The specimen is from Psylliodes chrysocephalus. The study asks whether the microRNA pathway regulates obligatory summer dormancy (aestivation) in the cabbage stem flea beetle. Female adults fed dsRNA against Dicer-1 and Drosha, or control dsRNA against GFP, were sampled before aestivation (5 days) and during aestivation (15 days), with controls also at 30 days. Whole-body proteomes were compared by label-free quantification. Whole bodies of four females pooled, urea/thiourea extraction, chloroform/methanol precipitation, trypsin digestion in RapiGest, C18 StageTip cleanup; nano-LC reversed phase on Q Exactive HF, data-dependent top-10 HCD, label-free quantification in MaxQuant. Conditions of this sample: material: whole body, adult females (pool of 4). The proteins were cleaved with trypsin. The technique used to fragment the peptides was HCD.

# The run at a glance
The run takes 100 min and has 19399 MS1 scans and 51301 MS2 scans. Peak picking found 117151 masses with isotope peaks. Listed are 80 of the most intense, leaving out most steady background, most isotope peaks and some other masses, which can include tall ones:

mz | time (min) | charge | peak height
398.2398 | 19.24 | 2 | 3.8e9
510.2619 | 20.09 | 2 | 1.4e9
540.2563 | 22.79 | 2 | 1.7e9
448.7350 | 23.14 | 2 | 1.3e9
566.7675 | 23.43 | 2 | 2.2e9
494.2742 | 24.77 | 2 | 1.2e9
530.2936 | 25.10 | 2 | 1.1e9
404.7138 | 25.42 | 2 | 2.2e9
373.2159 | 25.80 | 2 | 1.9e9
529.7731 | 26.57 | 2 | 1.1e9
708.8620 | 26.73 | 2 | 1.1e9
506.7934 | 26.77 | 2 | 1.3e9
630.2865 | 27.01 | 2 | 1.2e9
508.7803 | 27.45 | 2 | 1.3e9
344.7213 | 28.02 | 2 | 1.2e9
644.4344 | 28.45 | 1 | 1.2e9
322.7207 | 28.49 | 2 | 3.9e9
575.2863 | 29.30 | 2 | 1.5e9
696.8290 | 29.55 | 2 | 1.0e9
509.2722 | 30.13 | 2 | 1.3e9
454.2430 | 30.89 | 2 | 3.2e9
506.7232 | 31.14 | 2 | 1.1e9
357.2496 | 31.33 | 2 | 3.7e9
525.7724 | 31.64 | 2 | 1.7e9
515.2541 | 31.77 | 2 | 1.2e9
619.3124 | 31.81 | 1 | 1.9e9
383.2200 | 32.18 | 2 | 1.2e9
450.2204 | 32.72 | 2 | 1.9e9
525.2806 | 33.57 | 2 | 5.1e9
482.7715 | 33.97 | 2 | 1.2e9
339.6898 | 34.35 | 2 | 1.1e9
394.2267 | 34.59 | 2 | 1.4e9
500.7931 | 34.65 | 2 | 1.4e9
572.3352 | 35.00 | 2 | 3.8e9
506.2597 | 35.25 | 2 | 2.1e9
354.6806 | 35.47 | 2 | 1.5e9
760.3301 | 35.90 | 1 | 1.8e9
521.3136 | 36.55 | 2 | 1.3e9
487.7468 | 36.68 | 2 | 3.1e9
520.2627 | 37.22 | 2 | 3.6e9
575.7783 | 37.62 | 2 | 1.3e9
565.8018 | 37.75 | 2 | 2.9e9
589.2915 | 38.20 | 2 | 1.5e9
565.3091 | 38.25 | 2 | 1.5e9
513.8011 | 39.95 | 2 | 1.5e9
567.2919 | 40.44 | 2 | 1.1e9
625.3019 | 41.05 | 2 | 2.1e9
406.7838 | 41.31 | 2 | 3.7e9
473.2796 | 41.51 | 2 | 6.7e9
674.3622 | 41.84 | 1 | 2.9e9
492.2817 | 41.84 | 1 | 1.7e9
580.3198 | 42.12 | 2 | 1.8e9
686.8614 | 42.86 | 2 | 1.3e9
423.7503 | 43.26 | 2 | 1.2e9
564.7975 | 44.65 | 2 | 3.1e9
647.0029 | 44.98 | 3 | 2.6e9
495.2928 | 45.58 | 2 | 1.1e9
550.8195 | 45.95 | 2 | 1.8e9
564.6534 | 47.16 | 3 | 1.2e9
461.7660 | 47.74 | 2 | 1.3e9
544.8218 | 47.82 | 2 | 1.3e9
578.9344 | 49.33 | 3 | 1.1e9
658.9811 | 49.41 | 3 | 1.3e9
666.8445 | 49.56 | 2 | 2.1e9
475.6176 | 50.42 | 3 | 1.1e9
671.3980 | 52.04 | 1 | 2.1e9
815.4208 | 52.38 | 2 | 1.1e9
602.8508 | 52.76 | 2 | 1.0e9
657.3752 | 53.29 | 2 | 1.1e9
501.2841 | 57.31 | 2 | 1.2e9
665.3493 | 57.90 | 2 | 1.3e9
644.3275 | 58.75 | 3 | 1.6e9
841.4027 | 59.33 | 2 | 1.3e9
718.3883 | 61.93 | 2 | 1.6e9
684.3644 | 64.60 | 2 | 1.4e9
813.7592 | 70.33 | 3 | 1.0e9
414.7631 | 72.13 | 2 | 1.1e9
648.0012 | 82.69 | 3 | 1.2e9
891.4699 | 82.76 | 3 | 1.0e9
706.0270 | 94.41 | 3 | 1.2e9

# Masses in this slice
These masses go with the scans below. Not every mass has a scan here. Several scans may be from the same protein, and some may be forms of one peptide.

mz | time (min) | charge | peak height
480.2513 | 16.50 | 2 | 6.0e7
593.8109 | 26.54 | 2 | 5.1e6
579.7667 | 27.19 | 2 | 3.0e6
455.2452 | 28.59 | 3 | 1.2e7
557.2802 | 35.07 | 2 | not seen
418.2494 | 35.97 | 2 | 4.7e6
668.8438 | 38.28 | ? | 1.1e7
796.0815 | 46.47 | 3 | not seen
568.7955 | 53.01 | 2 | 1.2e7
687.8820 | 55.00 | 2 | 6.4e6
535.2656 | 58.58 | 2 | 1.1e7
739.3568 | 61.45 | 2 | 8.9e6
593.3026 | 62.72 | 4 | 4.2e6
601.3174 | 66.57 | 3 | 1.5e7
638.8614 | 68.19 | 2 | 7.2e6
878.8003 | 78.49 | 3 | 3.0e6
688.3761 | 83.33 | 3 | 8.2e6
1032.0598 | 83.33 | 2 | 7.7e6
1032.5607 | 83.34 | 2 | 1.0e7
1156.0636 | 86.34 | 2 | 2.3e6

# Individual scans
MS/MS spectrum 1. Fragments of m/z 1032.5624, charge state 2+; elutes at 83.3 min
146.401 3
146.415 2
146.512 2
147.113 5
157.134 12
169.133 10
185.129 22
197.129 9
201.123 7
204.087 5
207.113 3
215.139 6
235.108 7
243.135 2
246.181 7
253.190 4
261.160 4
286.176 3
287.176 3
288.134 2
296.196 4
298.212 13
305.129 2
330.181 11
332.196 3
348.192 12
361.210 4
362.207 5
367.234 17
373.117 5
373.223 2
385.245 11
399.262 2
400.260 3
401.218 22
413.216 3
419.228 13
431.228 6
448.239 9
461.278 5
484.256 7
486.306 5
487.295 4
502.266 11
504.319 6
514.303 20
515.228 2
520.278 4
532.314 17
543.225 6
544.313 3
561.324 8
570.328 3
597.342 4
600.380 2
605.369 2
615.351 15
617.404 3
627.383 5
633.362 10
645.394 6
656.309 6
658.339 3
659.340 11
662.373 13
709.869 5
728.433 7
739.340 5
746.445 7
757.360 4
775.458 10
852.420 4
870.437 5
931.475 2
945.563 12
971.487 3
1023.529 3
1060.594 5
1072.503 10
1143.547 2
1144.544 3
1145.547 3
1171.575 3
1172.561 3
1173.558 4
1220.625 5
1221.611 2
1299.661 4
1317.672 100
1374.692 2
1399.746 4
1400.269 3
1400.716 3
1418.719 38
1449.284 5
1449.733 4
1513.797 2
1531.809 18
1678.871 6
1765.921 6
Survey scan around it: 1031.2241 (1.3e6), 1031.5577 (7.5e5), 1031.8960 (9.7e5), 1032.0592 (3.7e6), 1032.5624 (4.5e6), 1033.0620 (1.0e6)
Possible identities:
#1 AILSFLTPC[Carbamidomethyl]DGILTLSDVK with an M+1 precursor	0.99
Source protein: Vitellogenin domain-containing protein (PSYICH_LOCUS4632, A0A9P0G871)
Assignments: 147.113 y1 | 157.134 a2 | 185.129 b2 | 197.129 internal LT-H2O | 201.123 internal LS | 207.113 internal SF-CO | 215.139 internal LT | 235.108 internal SF | 246.181 y2 | 261.160 internal FL | 298.212 b3 | 330.181 internal LSF-H2O | 348.192 internal LSF | 361.210 y3 | 362.207 internal FLT | 367.234 b4-H2O | 373.117 internal PC[Carbamidomethyl]D | 385.245 b4 | 448.239 y4 | 461.278 internal ILSF | 504.319 a5 | 514.303 b5-H2O | 532.314 b5 | 543.225 internal PC[Carbamidomethyl]DGI | 561.324 y5 | 617.404 a6 | 627.383 b6-H2O | 645.394 b6 | 656.309 internal PC[Carbamidomethyl]DGIL | 659.340 y12++ | 662.373 y6 | 709.869 y13++ | 728.433 b7-H2O | 746.445 b7 | 775.458 y7 | 945.563 y9 | 1060.594 y10 | 1220.625 y11 | 1299.661 y12-H2O | 1317.672 y12 | 1400.716 y13-H2O | 1418.719 y13 | 1513.797 y14-H2O | 1531.809 y14 | 1678.871 y15

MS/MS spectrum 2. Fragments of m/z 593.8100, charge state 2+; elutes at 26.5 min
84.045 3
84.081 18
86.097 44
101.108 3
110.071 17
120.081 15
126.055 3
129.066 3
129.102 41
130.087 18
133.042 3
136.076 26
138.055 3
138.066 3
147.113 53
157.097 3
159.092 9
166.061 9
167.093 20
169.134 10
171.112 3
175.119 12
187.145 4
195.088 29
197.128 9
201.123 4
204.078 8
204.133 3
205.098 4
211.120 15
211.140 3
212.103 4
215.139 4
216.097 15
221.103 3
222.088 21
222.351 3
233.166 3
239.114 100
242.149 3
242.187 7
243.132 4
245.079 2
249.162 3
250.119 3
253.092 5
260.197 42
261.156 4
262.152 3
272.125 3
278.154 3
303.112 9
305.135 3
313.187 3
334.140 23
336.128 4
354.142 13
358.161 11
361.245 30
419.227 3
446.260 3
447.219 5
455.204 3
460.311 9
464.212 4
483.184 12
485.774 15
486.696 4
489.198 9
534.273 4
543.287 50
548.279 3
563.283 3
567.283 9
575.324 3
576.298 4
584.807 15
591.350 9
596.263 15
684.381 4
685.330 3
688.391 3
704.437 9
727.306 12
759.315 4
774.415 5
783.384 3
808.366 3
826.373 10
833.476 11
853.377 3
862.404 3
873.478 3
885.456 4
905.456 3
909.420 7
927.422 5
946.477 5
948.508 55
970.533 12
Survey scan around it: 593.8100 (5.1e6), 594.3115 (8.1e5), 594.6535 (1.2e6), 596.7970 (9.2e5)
Possible identities:
#1 THDEIMVTLK	0.99
Source protein: Vitellogenin domain-containing protein (PSYICH_LOCUS4632, A0A9P0G871)
Assignments: 84.045 Imm-E-H2O | 84.081 Imm-K-NH3 | 86.097 Imm-L/I | 101.108 Imm-K | 110.071 Imm-H | 129.102 y1-H2O | 130.087 y1-NH3 | 147.113 y1 | 187.145 internal TL-CO | 197.128 internal TL-H2O | 201.123 internal VT | 211.120 a2 | 215.139 internal TL | 221.103 b2-H2O | 239.114 b2 | 242.187 y2-H2O | 243.132 internal EI | 245.079 internal DE | 253.092 internal HD | 260.197 y2 | 336.128 b3-H2O | 354.142 b3 | 358.161 internal DEI | 361.245 y3 | 455.204 b8-H2O++ | 460.311 y4 | 464.212 b8++ | 483.184 b4 | 489.198 internal DEIM | 534.273 y9-H2O++ | 543.287 y9++ | 584.807 precursor-H2O++ | 591.350 y5 | 596.263 b5 | 704.437 y6 | 727.306 b6 | 808.366 b7-H2O | 826.373 b7 | 833.476 y7 | 909.420 b8-H2O | 927.422 b8 | 948.508 y8

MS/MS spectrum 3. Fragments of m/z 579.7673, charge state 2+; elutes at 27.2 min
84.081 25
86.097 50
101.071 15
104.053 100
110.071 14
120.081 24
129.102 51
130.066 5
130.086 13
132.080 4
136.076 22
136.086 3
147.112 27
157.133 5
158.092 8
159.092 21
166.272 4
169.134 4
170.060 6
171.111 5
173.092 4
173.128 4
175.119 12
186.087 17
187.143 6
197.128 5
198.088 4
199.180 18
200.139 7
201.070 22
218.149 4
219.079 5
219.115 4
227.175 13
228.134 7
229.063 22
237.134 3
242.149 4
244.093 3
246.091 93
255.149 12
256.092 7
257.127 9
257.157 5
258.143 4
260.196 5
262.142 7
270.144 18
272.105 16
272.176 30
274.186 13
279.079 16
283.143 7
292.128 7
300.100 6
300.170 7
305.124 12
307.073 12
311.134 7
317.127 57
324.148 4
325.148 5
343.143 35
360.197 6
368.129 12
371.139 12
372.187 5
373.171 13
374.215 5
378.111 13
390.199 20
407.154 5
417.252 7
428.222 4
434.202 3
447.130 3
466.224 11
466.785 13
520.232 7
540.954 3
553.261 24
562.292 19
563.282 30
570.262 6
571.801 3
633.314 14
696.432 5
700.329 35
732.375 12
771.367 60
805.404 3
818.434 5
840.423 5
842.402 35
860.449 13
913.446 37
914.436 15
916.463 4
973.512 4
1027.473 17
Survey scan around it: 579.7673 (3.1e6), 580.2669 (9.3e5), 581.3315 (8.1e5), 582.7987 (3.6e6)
Possible identities:
#1 MNAAAFYQDK	0.99
Source protein: Vitellogenin domain-containing protein (PSYICH_LOCUS4632, A0A9P0G871)
Assignments: 84.081 Imm-K-NH3 | 101.071 Imm-Q | 104.053 Imm-M | 120.081 Imm-F | 129.102 y1-H2O | 130.086 y1-NH3 | 136.076 Imm-Y | 147.112 y1 | 158.092 internal NA-CO | 186.087 internal NA | 229.063 b2-NH3 | 244.093 internal QD | 246.091 b2 | 257.127 internal NAA | 262.142 y2 | 292.128 internal YQ | 300.100 b3-NH3 | 317.127 b3 | 371.139 b4-NH3 | 372.187 y3-H2O | 373.171 y3-NH3 | 390.199 y3 | 407.154 internal YQD | 553.261 y4 | 700.329 y5 | 771.367 y6 | 842.402 y7 | 913.446 y8 | 1027.473 y9

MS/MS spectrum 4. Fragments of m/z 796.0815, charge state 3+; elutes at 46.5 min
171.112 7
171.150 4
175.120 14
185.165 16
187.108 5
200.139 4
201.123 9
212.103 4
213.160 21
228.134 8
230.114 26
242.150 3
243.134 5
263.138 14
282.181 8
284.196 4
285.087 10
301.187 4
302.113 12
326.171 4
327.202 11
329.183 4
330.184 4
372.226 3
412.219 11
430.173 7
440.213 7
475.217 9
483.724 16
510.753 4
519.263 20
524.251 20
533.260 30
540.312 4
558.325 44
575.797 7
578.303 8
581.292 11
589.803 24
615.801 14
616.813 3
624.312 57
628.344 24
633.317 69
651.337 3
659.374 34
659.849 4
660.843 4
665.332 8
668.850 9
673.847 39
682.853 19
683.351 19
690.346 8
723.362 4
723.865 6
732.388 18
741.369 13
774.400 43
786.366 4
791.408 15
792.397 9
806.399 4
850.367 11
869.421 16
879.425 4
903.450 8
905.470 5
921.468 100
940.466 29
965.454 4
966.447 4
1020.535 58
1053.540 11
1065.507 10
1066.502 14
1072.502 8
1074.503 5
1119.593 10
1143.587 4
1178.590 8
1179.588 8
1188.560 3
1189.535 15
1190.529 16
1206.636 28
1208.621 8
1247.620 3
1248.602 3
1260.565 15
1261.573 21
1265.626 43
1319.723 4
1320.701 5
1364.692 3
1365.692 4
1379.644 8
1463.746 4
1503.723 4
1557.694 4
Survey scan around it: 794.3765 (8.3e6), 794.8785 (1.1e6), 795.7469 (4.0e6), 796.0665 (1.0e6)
Possible identities:
#1 WDQKPHSSVISVVFDTPGSAVK with an M+2 precursor	0.99
Source protein: Vitellogenin domain-containing protein (PSYICH_LOCUS4632, A0A9P0G871)
Assignments: 171.112 internal AV | 185.165 internal VI-CO | 187.108 internal SV | 201.123 internal IS | 213.160 internal VI | 302.113 b2 | 330.184 y7++ | 412.219 internal PGSAV | 430.173 b3 | 440.213 b7++ | 475.217 b8-NH3++ | 483.724 b8++ | 524.251 b9-H2O++ | 533.260 b9++ | 540.312 y6-H2O | 558.325 y6 | 581.292 b10-NH3++ | 589.803 b10++ | 624.312 b11-H2O++ | 633.317 b11++ | 659.374 y7 | 673.847 b12-H2O++ | 682.853 b12++ | 683.351 b12++ 13C | 723.865 b13-NH3++ | 732.388 b13++ | 774.400 y8 | 879.425 b7 | 903.450 y9-H2O | 905.470 y18-NH3++ | 921.468 y9 | 966.447 b8 | 1020.535 y10 | 1065.507 b9 | 1066.502 b9 13C | 1119.593 y11 | 1178.590 b10 | 1179.588 b10 13C | 1206.636 y12 | 1247.620 b11-H2O | 1248.602 b11-NH3 | 1265.626 b11 | 1319.723 y13 | 1364.692 b12 | 1365.692 b12 13C | 1463.746 b13

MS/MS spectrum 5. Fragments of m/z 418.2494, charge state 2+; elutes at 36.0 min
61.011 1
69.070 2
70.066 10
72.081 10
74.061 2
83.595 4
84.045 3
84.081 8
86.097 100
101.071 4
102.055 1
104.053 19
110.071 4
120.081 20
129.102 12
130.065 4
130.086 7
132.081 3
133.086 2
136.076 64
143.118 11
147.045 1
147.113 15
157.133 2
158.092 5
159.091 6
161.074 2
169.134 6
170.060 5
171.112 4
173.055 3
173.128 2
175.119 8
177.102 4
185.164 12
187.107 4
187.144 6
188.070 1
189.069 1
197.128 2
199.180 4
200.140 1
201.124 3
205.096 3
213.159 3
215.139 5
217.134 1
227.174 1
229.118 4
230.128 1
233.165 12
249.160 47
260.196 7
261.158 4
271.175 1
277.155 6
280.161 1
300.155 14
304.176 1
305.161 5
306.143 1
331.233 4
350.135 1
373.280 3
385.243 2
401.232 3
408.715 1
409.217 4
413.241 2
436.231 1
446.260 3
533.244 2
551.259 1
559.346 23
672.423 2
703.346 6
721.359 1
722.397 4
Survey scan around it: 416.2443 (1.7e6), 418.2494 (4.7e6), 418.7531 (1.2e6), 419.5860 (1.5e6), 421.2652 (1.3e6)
Possible identities:
#1 YIIDAIK	0.99
Source protein: P-type Cu(+) transporter (PSYICH_LOCUS12085, A0A9P0D5W5)
Assignments: 84.081 Imm-K-NH3 | 86.097 Imm-L/I | 129.102 y1-H2O | 130.086 y1-NH3 | 136.076 Imm-Y | 147.113 y1 | 199.180 internal II-CO | 201.124 internal ID-CO | 227.174 internal II | 229.118 internal ID | 249.160 a2 | 260.196 y2 | 271.175 y5-H2O++ | 277.155 b2 | 300.155 internal IDA | 331.233 y3 | 413.241 internal IIDA | 446.260 y4 | 559.346 y5 | 672.423 y6

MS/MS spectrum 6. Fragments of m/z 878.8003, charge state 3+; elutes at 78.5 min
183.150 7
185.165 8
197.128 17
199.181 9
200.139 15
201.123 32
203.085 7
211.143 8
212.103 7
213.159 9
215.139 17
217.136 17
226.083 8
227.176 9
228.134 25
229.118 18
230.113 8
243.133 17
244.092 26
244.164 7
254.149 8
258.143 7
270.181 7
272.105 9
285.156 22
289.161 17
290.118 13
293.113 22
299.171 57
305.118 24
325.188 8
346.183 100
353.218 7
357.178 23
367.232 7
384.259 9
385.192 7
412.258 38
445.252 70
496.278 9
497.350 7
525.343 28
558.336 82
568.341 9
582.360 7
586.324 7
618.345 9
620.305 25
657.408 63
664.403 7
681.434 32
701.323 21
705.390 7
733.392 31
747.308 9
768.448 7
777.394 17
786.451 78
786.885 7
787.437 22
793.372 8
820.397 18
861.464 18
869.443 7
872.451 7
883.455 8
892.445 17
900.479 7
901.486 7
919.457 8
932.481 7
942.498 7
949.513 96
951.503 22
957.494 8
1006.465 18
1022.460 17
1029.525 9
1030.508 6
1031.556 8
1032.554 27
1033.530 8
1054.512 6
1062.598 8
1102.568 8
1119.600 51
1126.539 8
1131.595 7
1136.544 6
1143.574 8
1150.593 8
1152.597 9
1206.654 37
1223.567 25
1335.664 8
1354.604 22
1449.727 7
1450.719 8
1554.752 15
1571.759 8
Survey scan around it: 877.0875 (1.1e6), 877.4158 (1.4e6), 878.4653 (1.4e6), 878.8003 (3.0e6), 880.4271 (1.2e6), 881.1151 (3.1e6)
Possible identities:
#1 LGQLIGVSSSLENESGLYEVIVGNR with an M+1 precursor	0.95
Source protein: P-type Cu(+) transporter (PSYICH_LOCUS12085, A0A9P0D5W5)
Assignments: 185.165 internal VI-CO | 199.181 internal LI-CO | 201.123 internal SL | 213.159 internal VI | 215.139 internal LE-CO | 226.083 internal EN-H2O | 227.176 internal LI | 229.118 internal EV | 243.133 internal LE | 244.092 internal EN | 258.143 internal SGL | 270.181 internal IGV | 289.161 y2 | 293.113 internal YE | 299.171 b3 | 346.183 y3 | 357.178 internal LEN | 384.259 a4 | 412.258 b4 | 445.252 y4 | 525.343 b5 | 558.336 y5 | 582.360 b6 | 657.408 y6 | 664.403 b7-NH3 | 681.434 b7 | 768.448 b8 | 786.451 y7 | 872.451 precursor-H2O+++ | 932.481 y8-NH3 | 949.513 y8 | 1062.598 y9 | 1102.568 y10-NH3 | 1119.600 y10 | 1206.654 y11 | 1449.727 y13 | 1450.719 y13 13C | 1554.752 b16-NH3

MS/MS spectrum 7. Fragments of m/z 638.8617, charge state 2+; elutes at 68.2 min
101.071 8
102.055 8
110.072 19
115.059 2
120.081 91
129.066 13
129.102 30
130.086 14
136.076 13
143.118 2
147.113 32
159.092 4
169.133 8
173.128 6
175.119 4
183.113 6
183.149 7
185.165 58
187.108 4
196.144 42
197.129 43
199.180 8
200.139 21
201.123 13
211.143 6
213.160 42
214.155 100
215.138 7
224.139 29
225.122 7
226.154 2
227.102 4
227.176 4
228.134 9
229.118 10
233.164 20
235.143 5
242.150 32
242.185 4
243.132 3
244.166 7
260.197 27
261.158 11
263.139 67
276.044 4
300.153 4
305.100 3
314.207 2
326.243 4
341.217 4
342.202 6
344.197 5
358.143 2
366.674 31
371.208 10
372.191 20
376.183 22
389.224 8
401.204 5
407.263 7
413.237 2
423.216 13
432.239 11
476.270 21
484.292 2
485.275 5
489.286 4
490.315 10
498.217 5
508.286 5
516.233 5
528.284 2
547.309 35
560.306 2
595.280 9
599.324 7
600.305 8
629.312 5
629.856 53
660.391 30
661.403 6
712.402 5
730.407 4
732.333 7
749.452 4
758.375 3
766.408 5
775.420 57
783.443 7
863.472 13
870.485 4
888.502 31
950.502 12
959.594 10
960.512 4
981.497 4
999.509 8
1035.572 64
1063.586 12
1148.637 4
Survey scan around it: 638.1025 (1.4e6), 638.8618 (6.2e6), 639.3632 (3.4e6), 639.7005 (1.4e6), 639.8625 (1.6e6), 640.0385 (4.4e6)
Possible identities:
#1 QIFLDIASELK	0.99
Source protein: Vitellogenin domain-containing protein (PSYICH_LOCUS4632, A0A9P0G871)
Assignments: 101.071 a1 | 102.055 Imm-E | 120.081 Imm-F | 129.102 y1-H2O | 130.086 y1-NH3 | 147.113 y1 | 201.123 internal LD-CO | 214.155 a2 | 215.138 internal EL-CO | 224.139 b2-H2O | 225.122 b2-NH3 | 229.118 internal LD | 233.164 internal IF-CO | 242.150 b2 | 242.185 y2-H2O | 243.132 internal EL | 260.197 y2 | 261.158 internal IF | 300.153 internal DIA | 342.202 internal LDI | 371.208 b3-H2O | 372.191 b3-NH3 | 401.204 internal IASE | 413.237 internal LDIA | 476.270 y4 | 484.292 b4-H2O | 485.275 b4-NH3 | 547.309 y5 | 599.324 b5-H2O | 600.305 b5-NH3 | 629.856 precursor-H2O++ | 660.391 y6 | 712.402 b6-H2O | 730.407 b6 | 775.420 y7 | 783.443 b7-H2O | 888.502 y8 | 999.509 b9-H2O | 1035.572 y9
Likely co-fragmented peptide: VLLSPEMVFIK/2 at m/z 638.37, with 213.160 b2 | 326.243 b3 | 407.263 y3 | 863.472 y7 | 950.502 y8 | 1063.586 y9

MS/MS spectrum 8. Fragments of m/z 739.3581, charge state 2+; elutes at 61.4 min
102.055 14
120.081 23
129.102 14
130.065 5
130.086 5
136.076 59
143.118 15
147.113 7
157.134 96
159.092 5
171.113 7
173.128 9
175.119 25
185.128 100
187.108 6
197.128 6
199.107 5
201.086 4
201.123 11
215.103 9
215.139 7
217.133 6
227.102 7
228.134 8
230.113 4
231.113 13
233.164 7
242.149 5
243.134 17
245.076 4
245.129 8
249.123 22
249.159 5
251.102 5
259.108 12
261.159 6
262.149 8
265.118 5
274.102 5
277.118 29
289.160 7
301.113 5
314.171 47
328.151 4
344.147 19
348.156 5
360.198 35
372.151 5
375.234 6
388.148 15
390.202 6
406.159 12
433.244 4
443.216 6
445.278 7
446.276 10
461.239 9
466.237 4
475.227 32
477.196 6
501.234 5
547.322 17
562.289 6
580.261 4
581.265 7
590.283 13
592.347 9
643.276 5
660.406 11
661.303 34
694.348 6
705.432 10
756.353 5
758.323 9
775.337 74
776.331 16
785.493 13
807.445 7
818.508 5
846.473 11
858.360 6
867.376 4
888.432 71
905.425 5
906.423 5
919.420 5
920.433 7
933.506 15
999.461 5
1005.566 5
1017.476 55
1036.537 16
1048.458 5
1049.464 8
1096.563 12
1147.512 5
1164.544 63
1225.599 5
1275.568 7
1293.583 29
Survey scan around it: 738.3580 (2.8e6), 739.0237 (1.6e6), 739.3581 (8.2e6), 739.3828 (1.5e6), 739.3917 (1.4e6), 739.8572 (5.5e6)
Possible identities:
#1 ALEFEINWDANR	0.99
Source protein: Vitellogenin domain-containing protein (PSYICH_LOCUS4632, A0A9P0G871)
Assignments: 102.055 Imm-E | 120.081 Imm-F | 157.134 a2 | 159.092 Imm-W | 175.119 y1 | 185.128 b2 | 215.139 internal LE-CO | 228.134 internal IN | 243.134 internal LE | 249.123 internal EF-CO | 259.108 internal EF-H2O | 277.118 internal EF | 289.160 y2 | 301.113 internal DAN | 314.171 b3 | 360.198 y3 | 388.148 internal EFE-H2O | 390.202 internal LEF | 406.159 internal EFE | 433.244 a4 | 461.239 b4 | 475.227 y4 | 562.289 a5 | 590.283 b5 | 661.303 y5 | 758.323 y6-NH3 | 888.432 y7 | 999.461 y8-H2O | 1017.476 y8 | 1147.512 y9-NH3 | 1164.544 y9 | 1275.568 y10-H2O | 1293.583 y10
Likely co-fragmented peptide: SSGSAGGADVSIEYSADLTALSR/3 at m/z 738.69, with 262.149 y2 | 375.234 y3 | 547.322 y5 | 660.406 y6 | 846.473 y8 | 933.506 y9 | 1096.563 y10 | 1225.599 y11

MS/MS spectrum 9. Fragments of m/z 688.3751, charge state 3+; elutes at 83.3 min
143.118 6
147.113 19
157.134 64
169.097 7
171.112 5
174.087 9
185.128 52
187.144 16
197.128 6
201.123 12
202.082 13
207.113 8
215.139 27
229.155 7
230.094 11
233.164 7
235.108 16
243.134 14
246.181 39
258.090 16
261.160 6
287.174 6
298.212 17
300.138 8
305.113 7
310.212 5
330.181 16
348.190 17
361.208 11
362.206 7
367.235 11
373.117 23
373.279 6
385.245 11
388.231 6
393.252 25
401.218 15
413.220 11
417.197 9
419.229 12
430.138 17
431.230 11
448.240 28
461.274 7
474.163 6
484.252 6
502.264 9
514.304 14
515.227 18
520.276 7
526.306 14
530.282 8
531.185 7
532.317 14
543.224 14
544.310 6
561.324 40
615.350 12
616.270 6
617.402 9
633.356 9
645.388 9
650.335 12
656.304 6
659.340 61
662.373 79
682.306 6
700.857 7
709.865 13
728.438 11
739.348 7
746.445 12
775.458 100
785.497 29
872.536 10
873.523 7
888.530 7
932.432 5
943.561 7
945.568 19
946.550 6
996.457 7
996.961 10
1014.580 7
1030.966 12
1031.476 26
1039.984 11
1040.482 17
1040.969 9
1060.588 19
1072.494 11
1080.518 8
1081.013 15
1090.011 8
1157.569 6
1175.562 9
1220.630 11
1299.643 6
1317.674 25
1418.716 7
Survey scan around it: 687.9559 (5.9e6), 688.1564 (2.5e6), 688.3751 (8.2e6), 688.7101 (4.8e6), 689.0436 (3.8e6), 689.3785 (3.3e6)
Possible identities:
#1 AILSFLTPC[Carbamidomethyl]DGILTLSDVK	0.99
Source protein: Vitellogenin domain-containing protein (PSYICH_LOCUS4632, A0A9P0G871)
Assignments: 143.118 internal GI-CO | 147.113 y1 | 157.134 a2 | 171.112 internal GI | 185.128 b2 | 187.144 internal LT-CO | 197.128 internal LT-H2O | 201.123 internal LS | 207.113 internal SF-CO | 215.139 internal LT | 229.155 y2-NH3 | 230.094 internal PC[Carbamidomethyl]-CO | 233.164 internal FL-CO | 235.108 internal SF | 246.181 y2 | 258.090 internal PC[Carbamidomethyl] | 261.160 internal FL | 298.212 b3 | 330.181 internal LSF-H2O | 348.190 internal LSF | 361.208 y3 | 362.206 internal FLT | 367.235 b4-H2O | 373.117 internal PC[Carbamidomethyl]D | 385.245 b4 | 388.231 y7++ | 417.197 internal TLSD | 430.138 internal PC[Carbamidomethyl]DG | 448.240 y4 | 461.274 internal ILSF | 474.163 internal TPC[Carbamidomethyl]D | 514.304 b5-H2O | 532.317 b5 | 543.224 internal PC[Carbamidomethyl]DGI | 561.324 y5 | 650.335 y12-H2O++ | 656.304 internal PC[Carbamidomethyl]DGIL | 659.340 y12++ | 662.373 y6 | 700.857 y13-H2O++ | 709.865 y13++ | 728.438 b7-H2O | 746.445 b7 | 775.458 y7 | 945.568 y9 | 1060.588 y10 | 1157.569 b11-H2O | 1220.630 y11 | 1317.674 y12 | 1418.716 y13

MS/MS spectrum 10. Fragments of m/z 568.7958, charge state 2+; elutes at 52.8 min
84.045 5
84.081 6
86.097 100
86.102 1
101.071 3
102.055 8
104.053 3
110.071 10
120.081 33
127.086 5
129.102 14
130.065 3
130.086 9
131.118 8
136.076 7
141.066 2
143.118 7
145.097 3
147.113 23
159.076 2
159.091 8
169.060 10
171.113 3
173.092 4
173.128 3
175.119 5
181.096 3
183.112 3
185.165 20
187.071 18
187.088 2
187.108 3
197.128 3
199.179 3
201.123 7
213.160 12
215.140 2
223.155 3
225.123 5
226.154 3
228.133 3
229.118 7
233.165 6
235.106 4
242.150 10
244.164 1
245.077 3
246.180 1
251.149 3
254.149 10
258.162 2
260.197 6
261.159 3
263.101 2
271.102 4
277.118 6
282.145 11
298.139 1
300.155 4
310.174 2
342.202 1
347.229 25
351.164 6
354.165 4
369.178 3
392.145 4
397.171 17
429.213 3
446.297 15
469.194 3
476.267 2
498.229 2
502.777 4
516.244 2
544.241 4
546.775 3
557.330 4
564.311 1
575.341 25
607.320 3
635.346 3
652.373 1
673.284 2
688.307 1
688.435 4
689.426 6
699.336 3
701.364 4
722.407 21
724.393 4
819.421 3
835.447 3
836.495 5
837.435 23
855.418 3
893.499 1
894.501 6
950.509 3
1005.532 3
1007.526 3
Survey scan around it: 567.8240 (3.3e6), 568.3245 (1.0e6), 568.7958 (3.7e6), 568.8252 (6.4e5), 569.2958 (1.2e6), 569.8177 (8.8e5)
Possible identities:
#1 EGLDFEVSIK	0.99
Source protein: Vitellogenin domain-containing protein (PSYICH_LOCUS4632, A0A9P0G871)
Assignments: 84.045 Imm-E-H2O | 84.081 Imm-K-NH3 | 86.097 Imm-L/I | 102.055 a1 | 120.081 Imm-F | 129.102 y1-H2O | 130.086 y1-NH3 | 143.118 internal GL-CO | 147.113 y1 | 159.076 a2 | 169.060 b2-H2O | 171.113 internal GL | 173.128 internal SI-CO | 183.112 internal SI-H2O | 187.071 b2 | 187.108 internal VS | 201.123 internal SI | 229.118 internal LD | 235.106 internal DF-CO | 260.197 y2 | 263.101 internal DF | 277.118 internal FE | 282.145 b3-H2O | 300.155 b3 | 347.229 y3 | 392.145 internal DFE | 397.171 b4-H2O | 446.297 y4 | 544.241 b5-H2O | 557.330 y5-H2O | 575.341 y5 | 673.284 b6-H2O | 722.407 y6 | 819.421 y7-H2O | 837.435 y7

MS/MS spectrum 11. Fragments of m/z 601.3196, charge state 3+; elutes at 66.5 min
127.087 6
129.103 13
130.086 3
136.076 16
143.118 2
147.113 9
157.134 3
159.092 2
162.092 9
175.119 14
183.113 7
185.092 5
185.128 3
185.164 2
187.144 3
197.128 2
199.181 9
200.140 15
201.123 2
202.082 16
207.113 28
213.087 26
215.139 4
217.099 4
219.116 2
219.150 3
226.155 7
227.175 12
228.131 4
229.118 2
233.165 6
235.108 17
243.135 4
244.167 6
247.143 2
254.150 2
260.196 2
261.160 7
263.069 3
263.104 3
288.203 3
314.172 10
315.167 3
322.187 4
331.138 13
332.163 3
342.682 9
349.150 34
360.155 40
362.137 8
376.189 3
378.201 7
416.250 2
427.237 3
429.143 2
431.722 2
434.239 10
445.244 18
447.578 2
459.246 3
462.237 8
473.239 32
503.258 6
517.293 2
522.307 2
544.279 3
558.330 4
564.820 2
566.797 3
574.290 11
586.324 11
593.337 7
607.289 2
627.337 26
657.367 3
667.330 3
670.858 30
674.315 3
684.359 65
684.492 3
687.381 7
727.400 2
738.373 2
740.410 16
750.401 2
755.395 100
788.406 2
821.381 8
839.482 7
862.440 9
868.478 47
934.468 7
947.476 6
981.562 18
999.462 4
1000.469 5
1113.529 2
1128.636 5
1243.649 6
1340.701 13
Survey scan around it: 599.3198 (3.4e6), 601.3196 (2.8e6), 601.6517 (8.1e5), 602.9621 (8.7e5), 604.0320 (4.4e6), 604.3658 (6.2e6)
Possible identities:
#1 FSNLPDFLIAGPAHFR	0.99
Source protein: Vitellogenin domain-containing protein (PSYICH_LOCUS4632, A0A9P0G871)
Assignments: 157.134 internal IA-CO | 175.119 y1 | 185.092 internal PD-CO | 185.128 internal IA | 199.181 internal LI-CO | 202.082 internal SN | 207.113 a2 | 213.087 internal PD | 217.099 b2-H2O | 227.175 internal LI | 233.165 internal FL-CO | 235.108 b2 | 261.160 internal FL | 263.104 internal DF | 314.172 y5++ | 315.167 internal SNL | 322.187 y2 | 331.138 b3-H2O | 342.682 y6++ | 349.150 b3 | 360.155 internal PDF | 376.189 internal DFL | 378.201 y7++ | 434.239 a4 | 459.246 y3 | 462.237 b4 | 473.239 internal LPDF | 564.820 y10++ | 586.324 internal PDFLI | 627.337 y5 | 667.330 y6-NH3 | 670.858 y12++ | 674.315 b6 | 684.359 y6 | 727.400 y13++ | 738.373 y7-NH3 | 755.395 y7 | 821.381 b7 | 868.478 y8 | 934.468 b8 | 981.562 y9 | 1128.636 y10 | 1243.649 y11 | 1340.701 y12

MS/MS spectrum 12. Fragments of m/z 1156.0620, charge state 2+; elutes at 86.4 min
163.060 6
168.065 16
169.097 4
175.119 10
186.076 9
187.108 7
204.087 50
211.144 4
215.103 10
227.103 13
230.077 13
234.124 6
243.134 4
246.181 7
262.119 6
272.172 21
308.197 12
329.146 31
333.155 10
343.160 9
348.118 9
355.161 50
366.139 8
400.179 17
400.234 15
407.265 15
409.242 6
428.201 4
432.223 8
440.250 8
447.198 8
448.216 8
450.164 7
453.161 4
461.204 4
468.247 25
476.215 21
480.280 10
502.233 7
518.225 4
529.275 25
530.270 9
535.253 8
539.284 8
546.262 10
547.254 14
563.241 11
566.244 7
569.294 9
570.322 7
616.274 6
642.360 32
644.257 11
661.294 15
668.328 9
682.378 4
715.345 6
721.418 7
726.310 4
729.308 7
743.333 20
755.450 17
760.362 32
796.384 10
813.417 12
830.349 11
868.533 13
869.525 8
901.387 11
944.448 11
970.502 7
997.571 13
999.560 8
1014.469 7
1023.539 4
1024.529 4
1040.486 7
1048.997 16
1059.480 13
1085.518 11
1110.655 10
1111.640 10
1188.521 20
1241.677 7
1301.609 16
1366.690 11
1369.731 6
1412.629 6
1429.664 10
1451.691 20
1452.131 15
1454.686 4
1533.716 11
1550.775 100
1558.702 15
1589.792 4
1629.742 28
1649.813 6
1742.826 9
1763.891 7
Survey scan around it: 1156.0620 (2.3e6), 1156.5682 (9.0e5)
Possible identities:
#1 ITPEQIAEQIEDMGFEAYVK	0.99
Source protein: P-type Cu(+) transporter (PSYICH_LOCUS12085, A0A9P0D5W5)
Assignments: 246.181 y2 | 409.242 y3 | 480.280 y4 | 569.294 b5 | 682.378 b6 | 715.345 y12++ | 796.384 y7-NH3 | 813.417 y7 | 944.448 y8 | 1040.486 y18-NH3++ | 1048.997 y18++ | 1059.480 y9 | 1188.521 y10 | 1301.609 y11 | 1412.629 y12-NH3 | 1429.664 y12 | 1558.702 y13 | 1629.742 y14 | 1742.826 y15

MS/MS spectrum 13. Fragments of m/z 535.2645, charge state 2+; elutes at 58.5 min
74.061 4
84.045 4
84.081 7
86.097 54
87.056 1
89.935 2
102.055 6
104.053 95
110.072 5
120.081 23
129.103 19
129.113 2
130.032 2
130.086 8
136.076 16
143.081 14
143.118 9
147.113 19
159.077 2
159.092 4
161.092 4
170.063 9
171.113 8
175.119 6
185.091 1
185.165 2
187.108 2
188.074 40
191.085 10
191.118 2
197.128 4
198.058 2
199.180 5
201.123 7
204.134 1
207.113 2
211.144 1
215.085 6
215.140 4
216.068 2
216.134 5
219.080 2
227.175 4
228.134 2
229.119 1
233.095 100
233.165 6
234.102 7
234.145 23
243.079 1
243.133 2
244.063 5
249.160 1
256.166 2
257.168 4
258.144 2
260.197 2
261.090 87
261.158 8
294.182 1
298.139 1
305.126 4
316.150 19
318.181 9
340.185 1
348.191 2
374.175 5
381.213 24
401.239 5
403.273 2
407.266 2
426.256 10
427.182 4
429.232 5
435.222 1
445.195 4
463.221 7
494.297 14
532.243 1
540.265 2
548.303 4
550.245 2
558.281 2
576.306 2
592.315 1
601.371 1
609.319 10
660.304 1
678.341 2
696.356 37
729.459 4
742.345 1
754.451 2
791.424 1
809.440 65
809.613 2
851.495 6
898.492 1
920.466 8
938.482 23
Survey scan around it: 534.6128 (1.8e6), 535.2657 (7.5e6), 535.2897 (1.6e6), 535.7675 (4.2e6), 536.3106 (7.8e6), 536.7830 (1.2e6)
Possible identities:
#1 MELSDLFSK	0.99
Source protein: Vitellogenin domain-containing protein (PSYICH_LOCUS4632, A0A9P0G871)
Assignments: 84.045 Imm-E-H2O | 84.081 Imm-K-NH3 | 86.097 Imm-L/I | 102.055 Imm-E | 104.053 Imm-M | 120.081 Imm-F | 129.103 y1-H2O | 130.086 y1-NH3 | 147.113 y1 | 201.123 internal LS | 215.140 internal EL-CO | 216.134 y2-H2O | 229.119 internal DL | 233.095 a2 | 233.165 internal LF-CO | 234.145 y2 | 243.079 b2-H2O | 243.133 internal EL | 261.090 b2 | 261.158 internal LF | 298.139 internal LSD-H2O | 316.150 internal LSD | 348.191 internal LFS | 374.175 b3 | 381.213 y3 | 429.232 internal LSDL | 445.195 internal ELSD | 463.221 internal SDLF | 494.297 y4 | 609.319 y5 | 678.341 y6-H2O | 696.356 y6 | 791.424 y7-H2O | 809.440 y7 | 920.466 y8-H2O | 938.482 y8

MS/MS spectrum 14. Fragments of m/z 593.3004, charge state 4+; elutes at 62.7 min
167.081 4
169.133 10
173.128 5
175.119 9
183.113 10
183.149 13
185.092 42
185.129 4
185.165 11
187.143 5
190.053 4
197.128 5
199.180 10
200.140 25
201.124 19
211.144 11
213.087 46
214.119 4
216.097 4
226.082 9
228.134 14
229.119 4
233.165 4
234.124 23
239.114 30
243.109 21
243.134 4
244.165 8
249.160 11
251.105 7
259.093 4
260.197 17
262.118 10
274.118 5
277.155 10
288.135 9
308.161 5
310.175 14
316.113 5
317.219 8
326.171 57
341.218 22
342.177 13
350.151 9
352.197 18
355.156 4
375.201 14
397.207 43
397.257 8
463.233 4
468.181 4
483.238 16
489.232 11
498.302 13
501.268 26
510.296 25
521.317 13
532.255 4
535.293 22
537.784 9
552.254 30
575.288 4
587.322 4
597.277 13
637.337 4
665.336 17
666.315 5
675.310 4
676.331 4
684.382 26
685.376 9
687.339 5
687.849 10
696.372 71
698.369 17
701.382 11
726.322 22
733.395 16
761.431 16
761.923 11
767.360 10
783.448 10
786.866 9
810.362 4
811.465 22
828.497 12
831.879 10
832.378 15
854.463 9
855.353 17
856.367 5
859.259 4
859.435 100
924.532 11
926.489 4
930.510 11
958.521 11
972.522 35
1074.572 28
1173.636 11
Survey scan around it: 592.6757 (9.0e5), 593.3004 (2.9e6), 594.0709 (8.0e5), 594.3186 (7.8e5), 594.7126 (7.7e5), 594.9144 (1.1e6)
Possible identities:
#1 HTLMNEEVNQVGSFVWTHLK with an M+1 precursor	0.98
Source protein: Vitellogenin domain-containing protein (PSYICH_LOCUS4632, A0A9P0G871)
Assignments: 239.114 b2 | 260.197 y2 | 352.197 b3 | 355.156 b6-NH3++ | 397.257 y3 | 483.238 b4 | 498.302 y4 | 537.784 y9++ | 587.322 y10++ | 597.277 b5 | 684.382 y5 | 726.322 b6 | 783.448 y6 | 855.353 b7 | 930.510 y7 | 1074.572 y9 | 1173.636 y10

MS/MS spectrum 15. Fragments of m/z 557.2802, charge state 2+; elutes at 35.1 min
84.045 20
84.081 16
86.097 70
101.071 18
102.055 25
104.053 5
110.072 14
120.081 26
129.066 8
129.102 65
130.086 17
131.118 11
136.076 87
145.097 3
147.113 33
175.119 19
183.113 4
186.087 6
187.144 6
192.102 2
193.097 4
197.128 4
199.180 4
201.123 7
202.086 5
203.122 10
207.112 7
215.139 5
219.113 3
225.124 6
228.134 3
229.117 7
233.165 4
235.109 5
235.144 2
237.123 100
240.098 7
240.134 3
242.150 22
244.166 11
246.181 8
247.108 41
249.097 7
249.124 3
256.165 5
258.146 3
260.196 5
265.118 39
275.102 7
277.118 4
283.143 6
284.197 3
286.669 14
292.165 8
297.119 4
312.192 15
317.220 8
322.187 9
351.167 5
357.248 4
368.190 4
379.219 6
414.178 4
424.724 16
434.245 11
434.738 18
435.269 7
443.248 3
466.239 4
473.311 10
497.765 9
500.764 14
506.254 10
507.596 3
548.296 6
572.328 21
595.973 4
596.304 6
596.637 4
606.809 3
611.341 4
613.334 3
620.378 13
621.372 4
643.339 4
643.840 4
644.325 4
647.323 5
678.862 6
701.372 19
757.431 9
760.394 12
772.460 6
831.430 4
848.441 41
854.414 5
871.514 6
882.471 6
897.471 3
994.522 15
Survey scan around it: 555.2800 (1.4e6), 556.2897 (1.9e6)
Possible identities:
#1 TYFEHIFR with an M+1 precursor	0.99
Source protein: Vitellogenin domain-containing protein (PSYICH_LOCUS4632, A0A9P0G871)
Assignments: 84.045 Imm-E-H2O | 86.097 Imm-L/I | 102.055 Imm-E | 110.072 Imm-H | 120.081 Imm-F | 136.076 Imm-Y | 175.119 y1 | 237.123 a2 | 247.108 b2-H2O | 249.124 internal FE-CO | 265.118 b2 | 277.118 internal FE | 286.669 y4++ | 322.187 y2 | 414.178 internal FEH | 424.724 y6++ | 435.269 y3 | 506.254 y7++ | 572.328 y4 | 701.372 y5 | 848.441 y6

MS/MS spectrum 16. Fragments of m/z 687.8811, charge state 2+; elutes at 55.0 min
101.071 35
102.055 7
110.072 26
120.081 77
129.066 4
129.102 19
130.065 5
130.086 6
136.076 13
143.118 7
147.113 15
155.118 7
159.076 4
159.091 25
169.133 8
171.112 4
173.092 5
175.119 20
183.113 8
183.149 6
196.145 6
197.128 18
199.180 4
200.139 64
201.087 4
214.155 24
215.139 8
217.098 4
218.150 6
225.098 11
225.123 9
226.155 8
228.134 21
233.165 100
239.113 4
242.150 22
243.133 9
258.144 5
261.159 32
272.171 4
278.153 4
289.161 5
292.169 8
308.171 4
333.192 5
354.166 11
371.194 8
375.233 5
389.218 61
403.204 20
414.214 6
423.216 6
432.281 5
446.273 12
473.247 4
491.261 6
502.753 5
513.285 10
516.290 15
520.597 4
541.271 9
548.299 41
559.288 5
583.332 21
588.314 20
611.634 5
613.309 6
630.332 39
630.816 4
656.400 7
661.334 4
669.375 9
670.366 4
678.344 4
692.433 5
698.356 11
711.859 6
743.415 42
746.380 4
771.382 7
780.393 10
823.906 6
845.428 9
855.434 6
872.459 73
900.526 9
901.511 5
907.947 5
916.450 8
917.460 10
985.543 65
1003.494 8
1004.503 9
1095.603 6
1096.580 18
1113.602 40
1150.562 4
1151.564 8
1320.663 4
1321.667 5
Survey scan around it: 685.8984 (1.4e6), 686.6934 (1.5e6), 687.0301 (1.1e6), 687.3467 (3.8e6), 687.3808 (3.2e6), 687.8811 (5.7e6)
Possible identities:
#1 FIQIELNINNR with an M+1 precursor	0.99
Source protein: Vitellogenin domain-containing protein (PSYICH_LOCUS4632, A0A9P0G871)
Assignments: 101.071 Imm-Q | 102.055 Imm-E | 120.081 Imm-F | 175.119 y1 | 200.139 internal LN-CO | 214.155 internal IQ-CO | 215.139 internal IE-CO | 225.123 internal IE-H2O | 228.134 internal LN | 233.165 a2 | 242.150 internal IQ | 243.133 internal IE | 261.159 b2 | 289.161 y2 | 371.194 internal QIE | 389.218 b3 | 403.204 y3 | 516.290 y4 | 548.299 y9-H2O++ | 613.309 y5-NH3 | 630.332 y5 | 743.415 y6 | 855.434 y7-NH3 | 872.459 y7 | 985.543 y8 | 1096.580 y9-NH3 | 1113.602 y9

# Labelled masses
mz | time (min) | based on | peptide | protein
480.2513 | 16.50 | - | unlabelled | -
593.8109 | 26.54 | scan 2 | THDEIMVTLK | Vitellogenin domain-containing protein (A0A9P0G871)
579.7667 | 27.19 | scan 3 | MNAAAFYQDK | Vitellogenin domain-containing protein (A0A9P0G871)
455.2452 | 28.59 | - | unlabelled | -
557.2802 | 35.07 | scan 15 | TYFEHIFR with an M+1 precursor | Vitellogenin domain-containing protein (A0A9P0G871)
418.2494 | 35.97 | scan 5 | YIIDAIK | P-type Cu(+) transporter (A0A9P0D5W5)
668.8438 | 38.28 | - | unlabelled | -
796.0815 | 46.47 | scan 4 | WDQKPHSSVISVVFDTPGSAVK with an M+2 precursor | Vitellogenin domain-containing protein (A0A9P0G871)
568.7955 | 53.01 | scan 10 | EGLDFEVSIK | Vitellogenin domain-containing protein (A0A9P0G871)
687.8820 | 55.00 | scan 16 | FIQIELNINNR with an M+1 precursor | Vitellogenin domain-containing protein (A0A9P0G871)
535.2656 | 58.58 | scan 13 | MELSDLFSK | Vitellogenin domain-containing protein (A0A9P0G871)
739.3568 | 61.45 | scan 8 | ALEFEINWDANR | Vitellogenin domain-containing protein (A0A9P0G871)
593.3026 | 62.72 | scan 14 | HTLMNEEVNQVGSFVWTHLK with an M+1 precursor | Vitellogenin domain-containing protein (A0A9P0G871)
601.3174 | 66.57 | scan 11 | FSNLPDFLIAGPAHFR | Vitellogenin domain-containing protein (A0A9P0G871)
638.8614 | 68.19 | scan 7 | QIFLDIASELK | Vitellogenin domain-containing protein (A0A9P0G871)
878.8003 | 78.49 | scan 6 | LGQLIGVSSSLENESGLYEVIVGNR with an M+1 precursor | P-type Cu(+) transporter (A0A9P0D5W5)
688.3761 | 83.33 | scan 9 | AILSFLTPC[Carbamidomethyl]DGILTLSDVK | Vitellogenin domain-containing protein (A0A9P0G871)
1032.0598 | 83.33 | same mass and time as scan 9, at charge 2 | AILSFLTPC[Carbamidomethyl]DGILTLSDVK | Vitellogenin domain-containing protein (A0A9P0G871)
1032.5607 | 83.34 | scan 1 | AILSFLTPC[Carbamidomethyl]DGILTLSDVK with an M+1 precursor | Vitellogenin domain-containing protein (A0A9P0G871)
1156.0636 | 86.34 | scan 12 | ITPEQIAEQIEDMGFEAYVK | P-type Cu(+) transporter (A0A9P0D5W5)

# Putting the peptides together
- Scans 1, 2, 3, 4, 7, 8, 9, 10, 11, 13, 14, 15 and 16: 12 peptides of Vitellogenin domain-containing protein (PSYICH_LOCUS4632, A0A9P0G871). These scans cover residues 79-97, 336-344, 488-497, 544-551, 581-600, 971-986, 1005-1026, 1067-1077, 1361-1370, 1488-1499, 1572-1582 and 1881-1890 of its 4177 residues.
- Scans 5, 6 and 12: 3 peptides of P-type Cu(+) transporter (PSYICH_LOCUS12085, A0A9P0D5W5). These scans cover residues 186-205, 369-375 and 902-926 of its 1215 residues.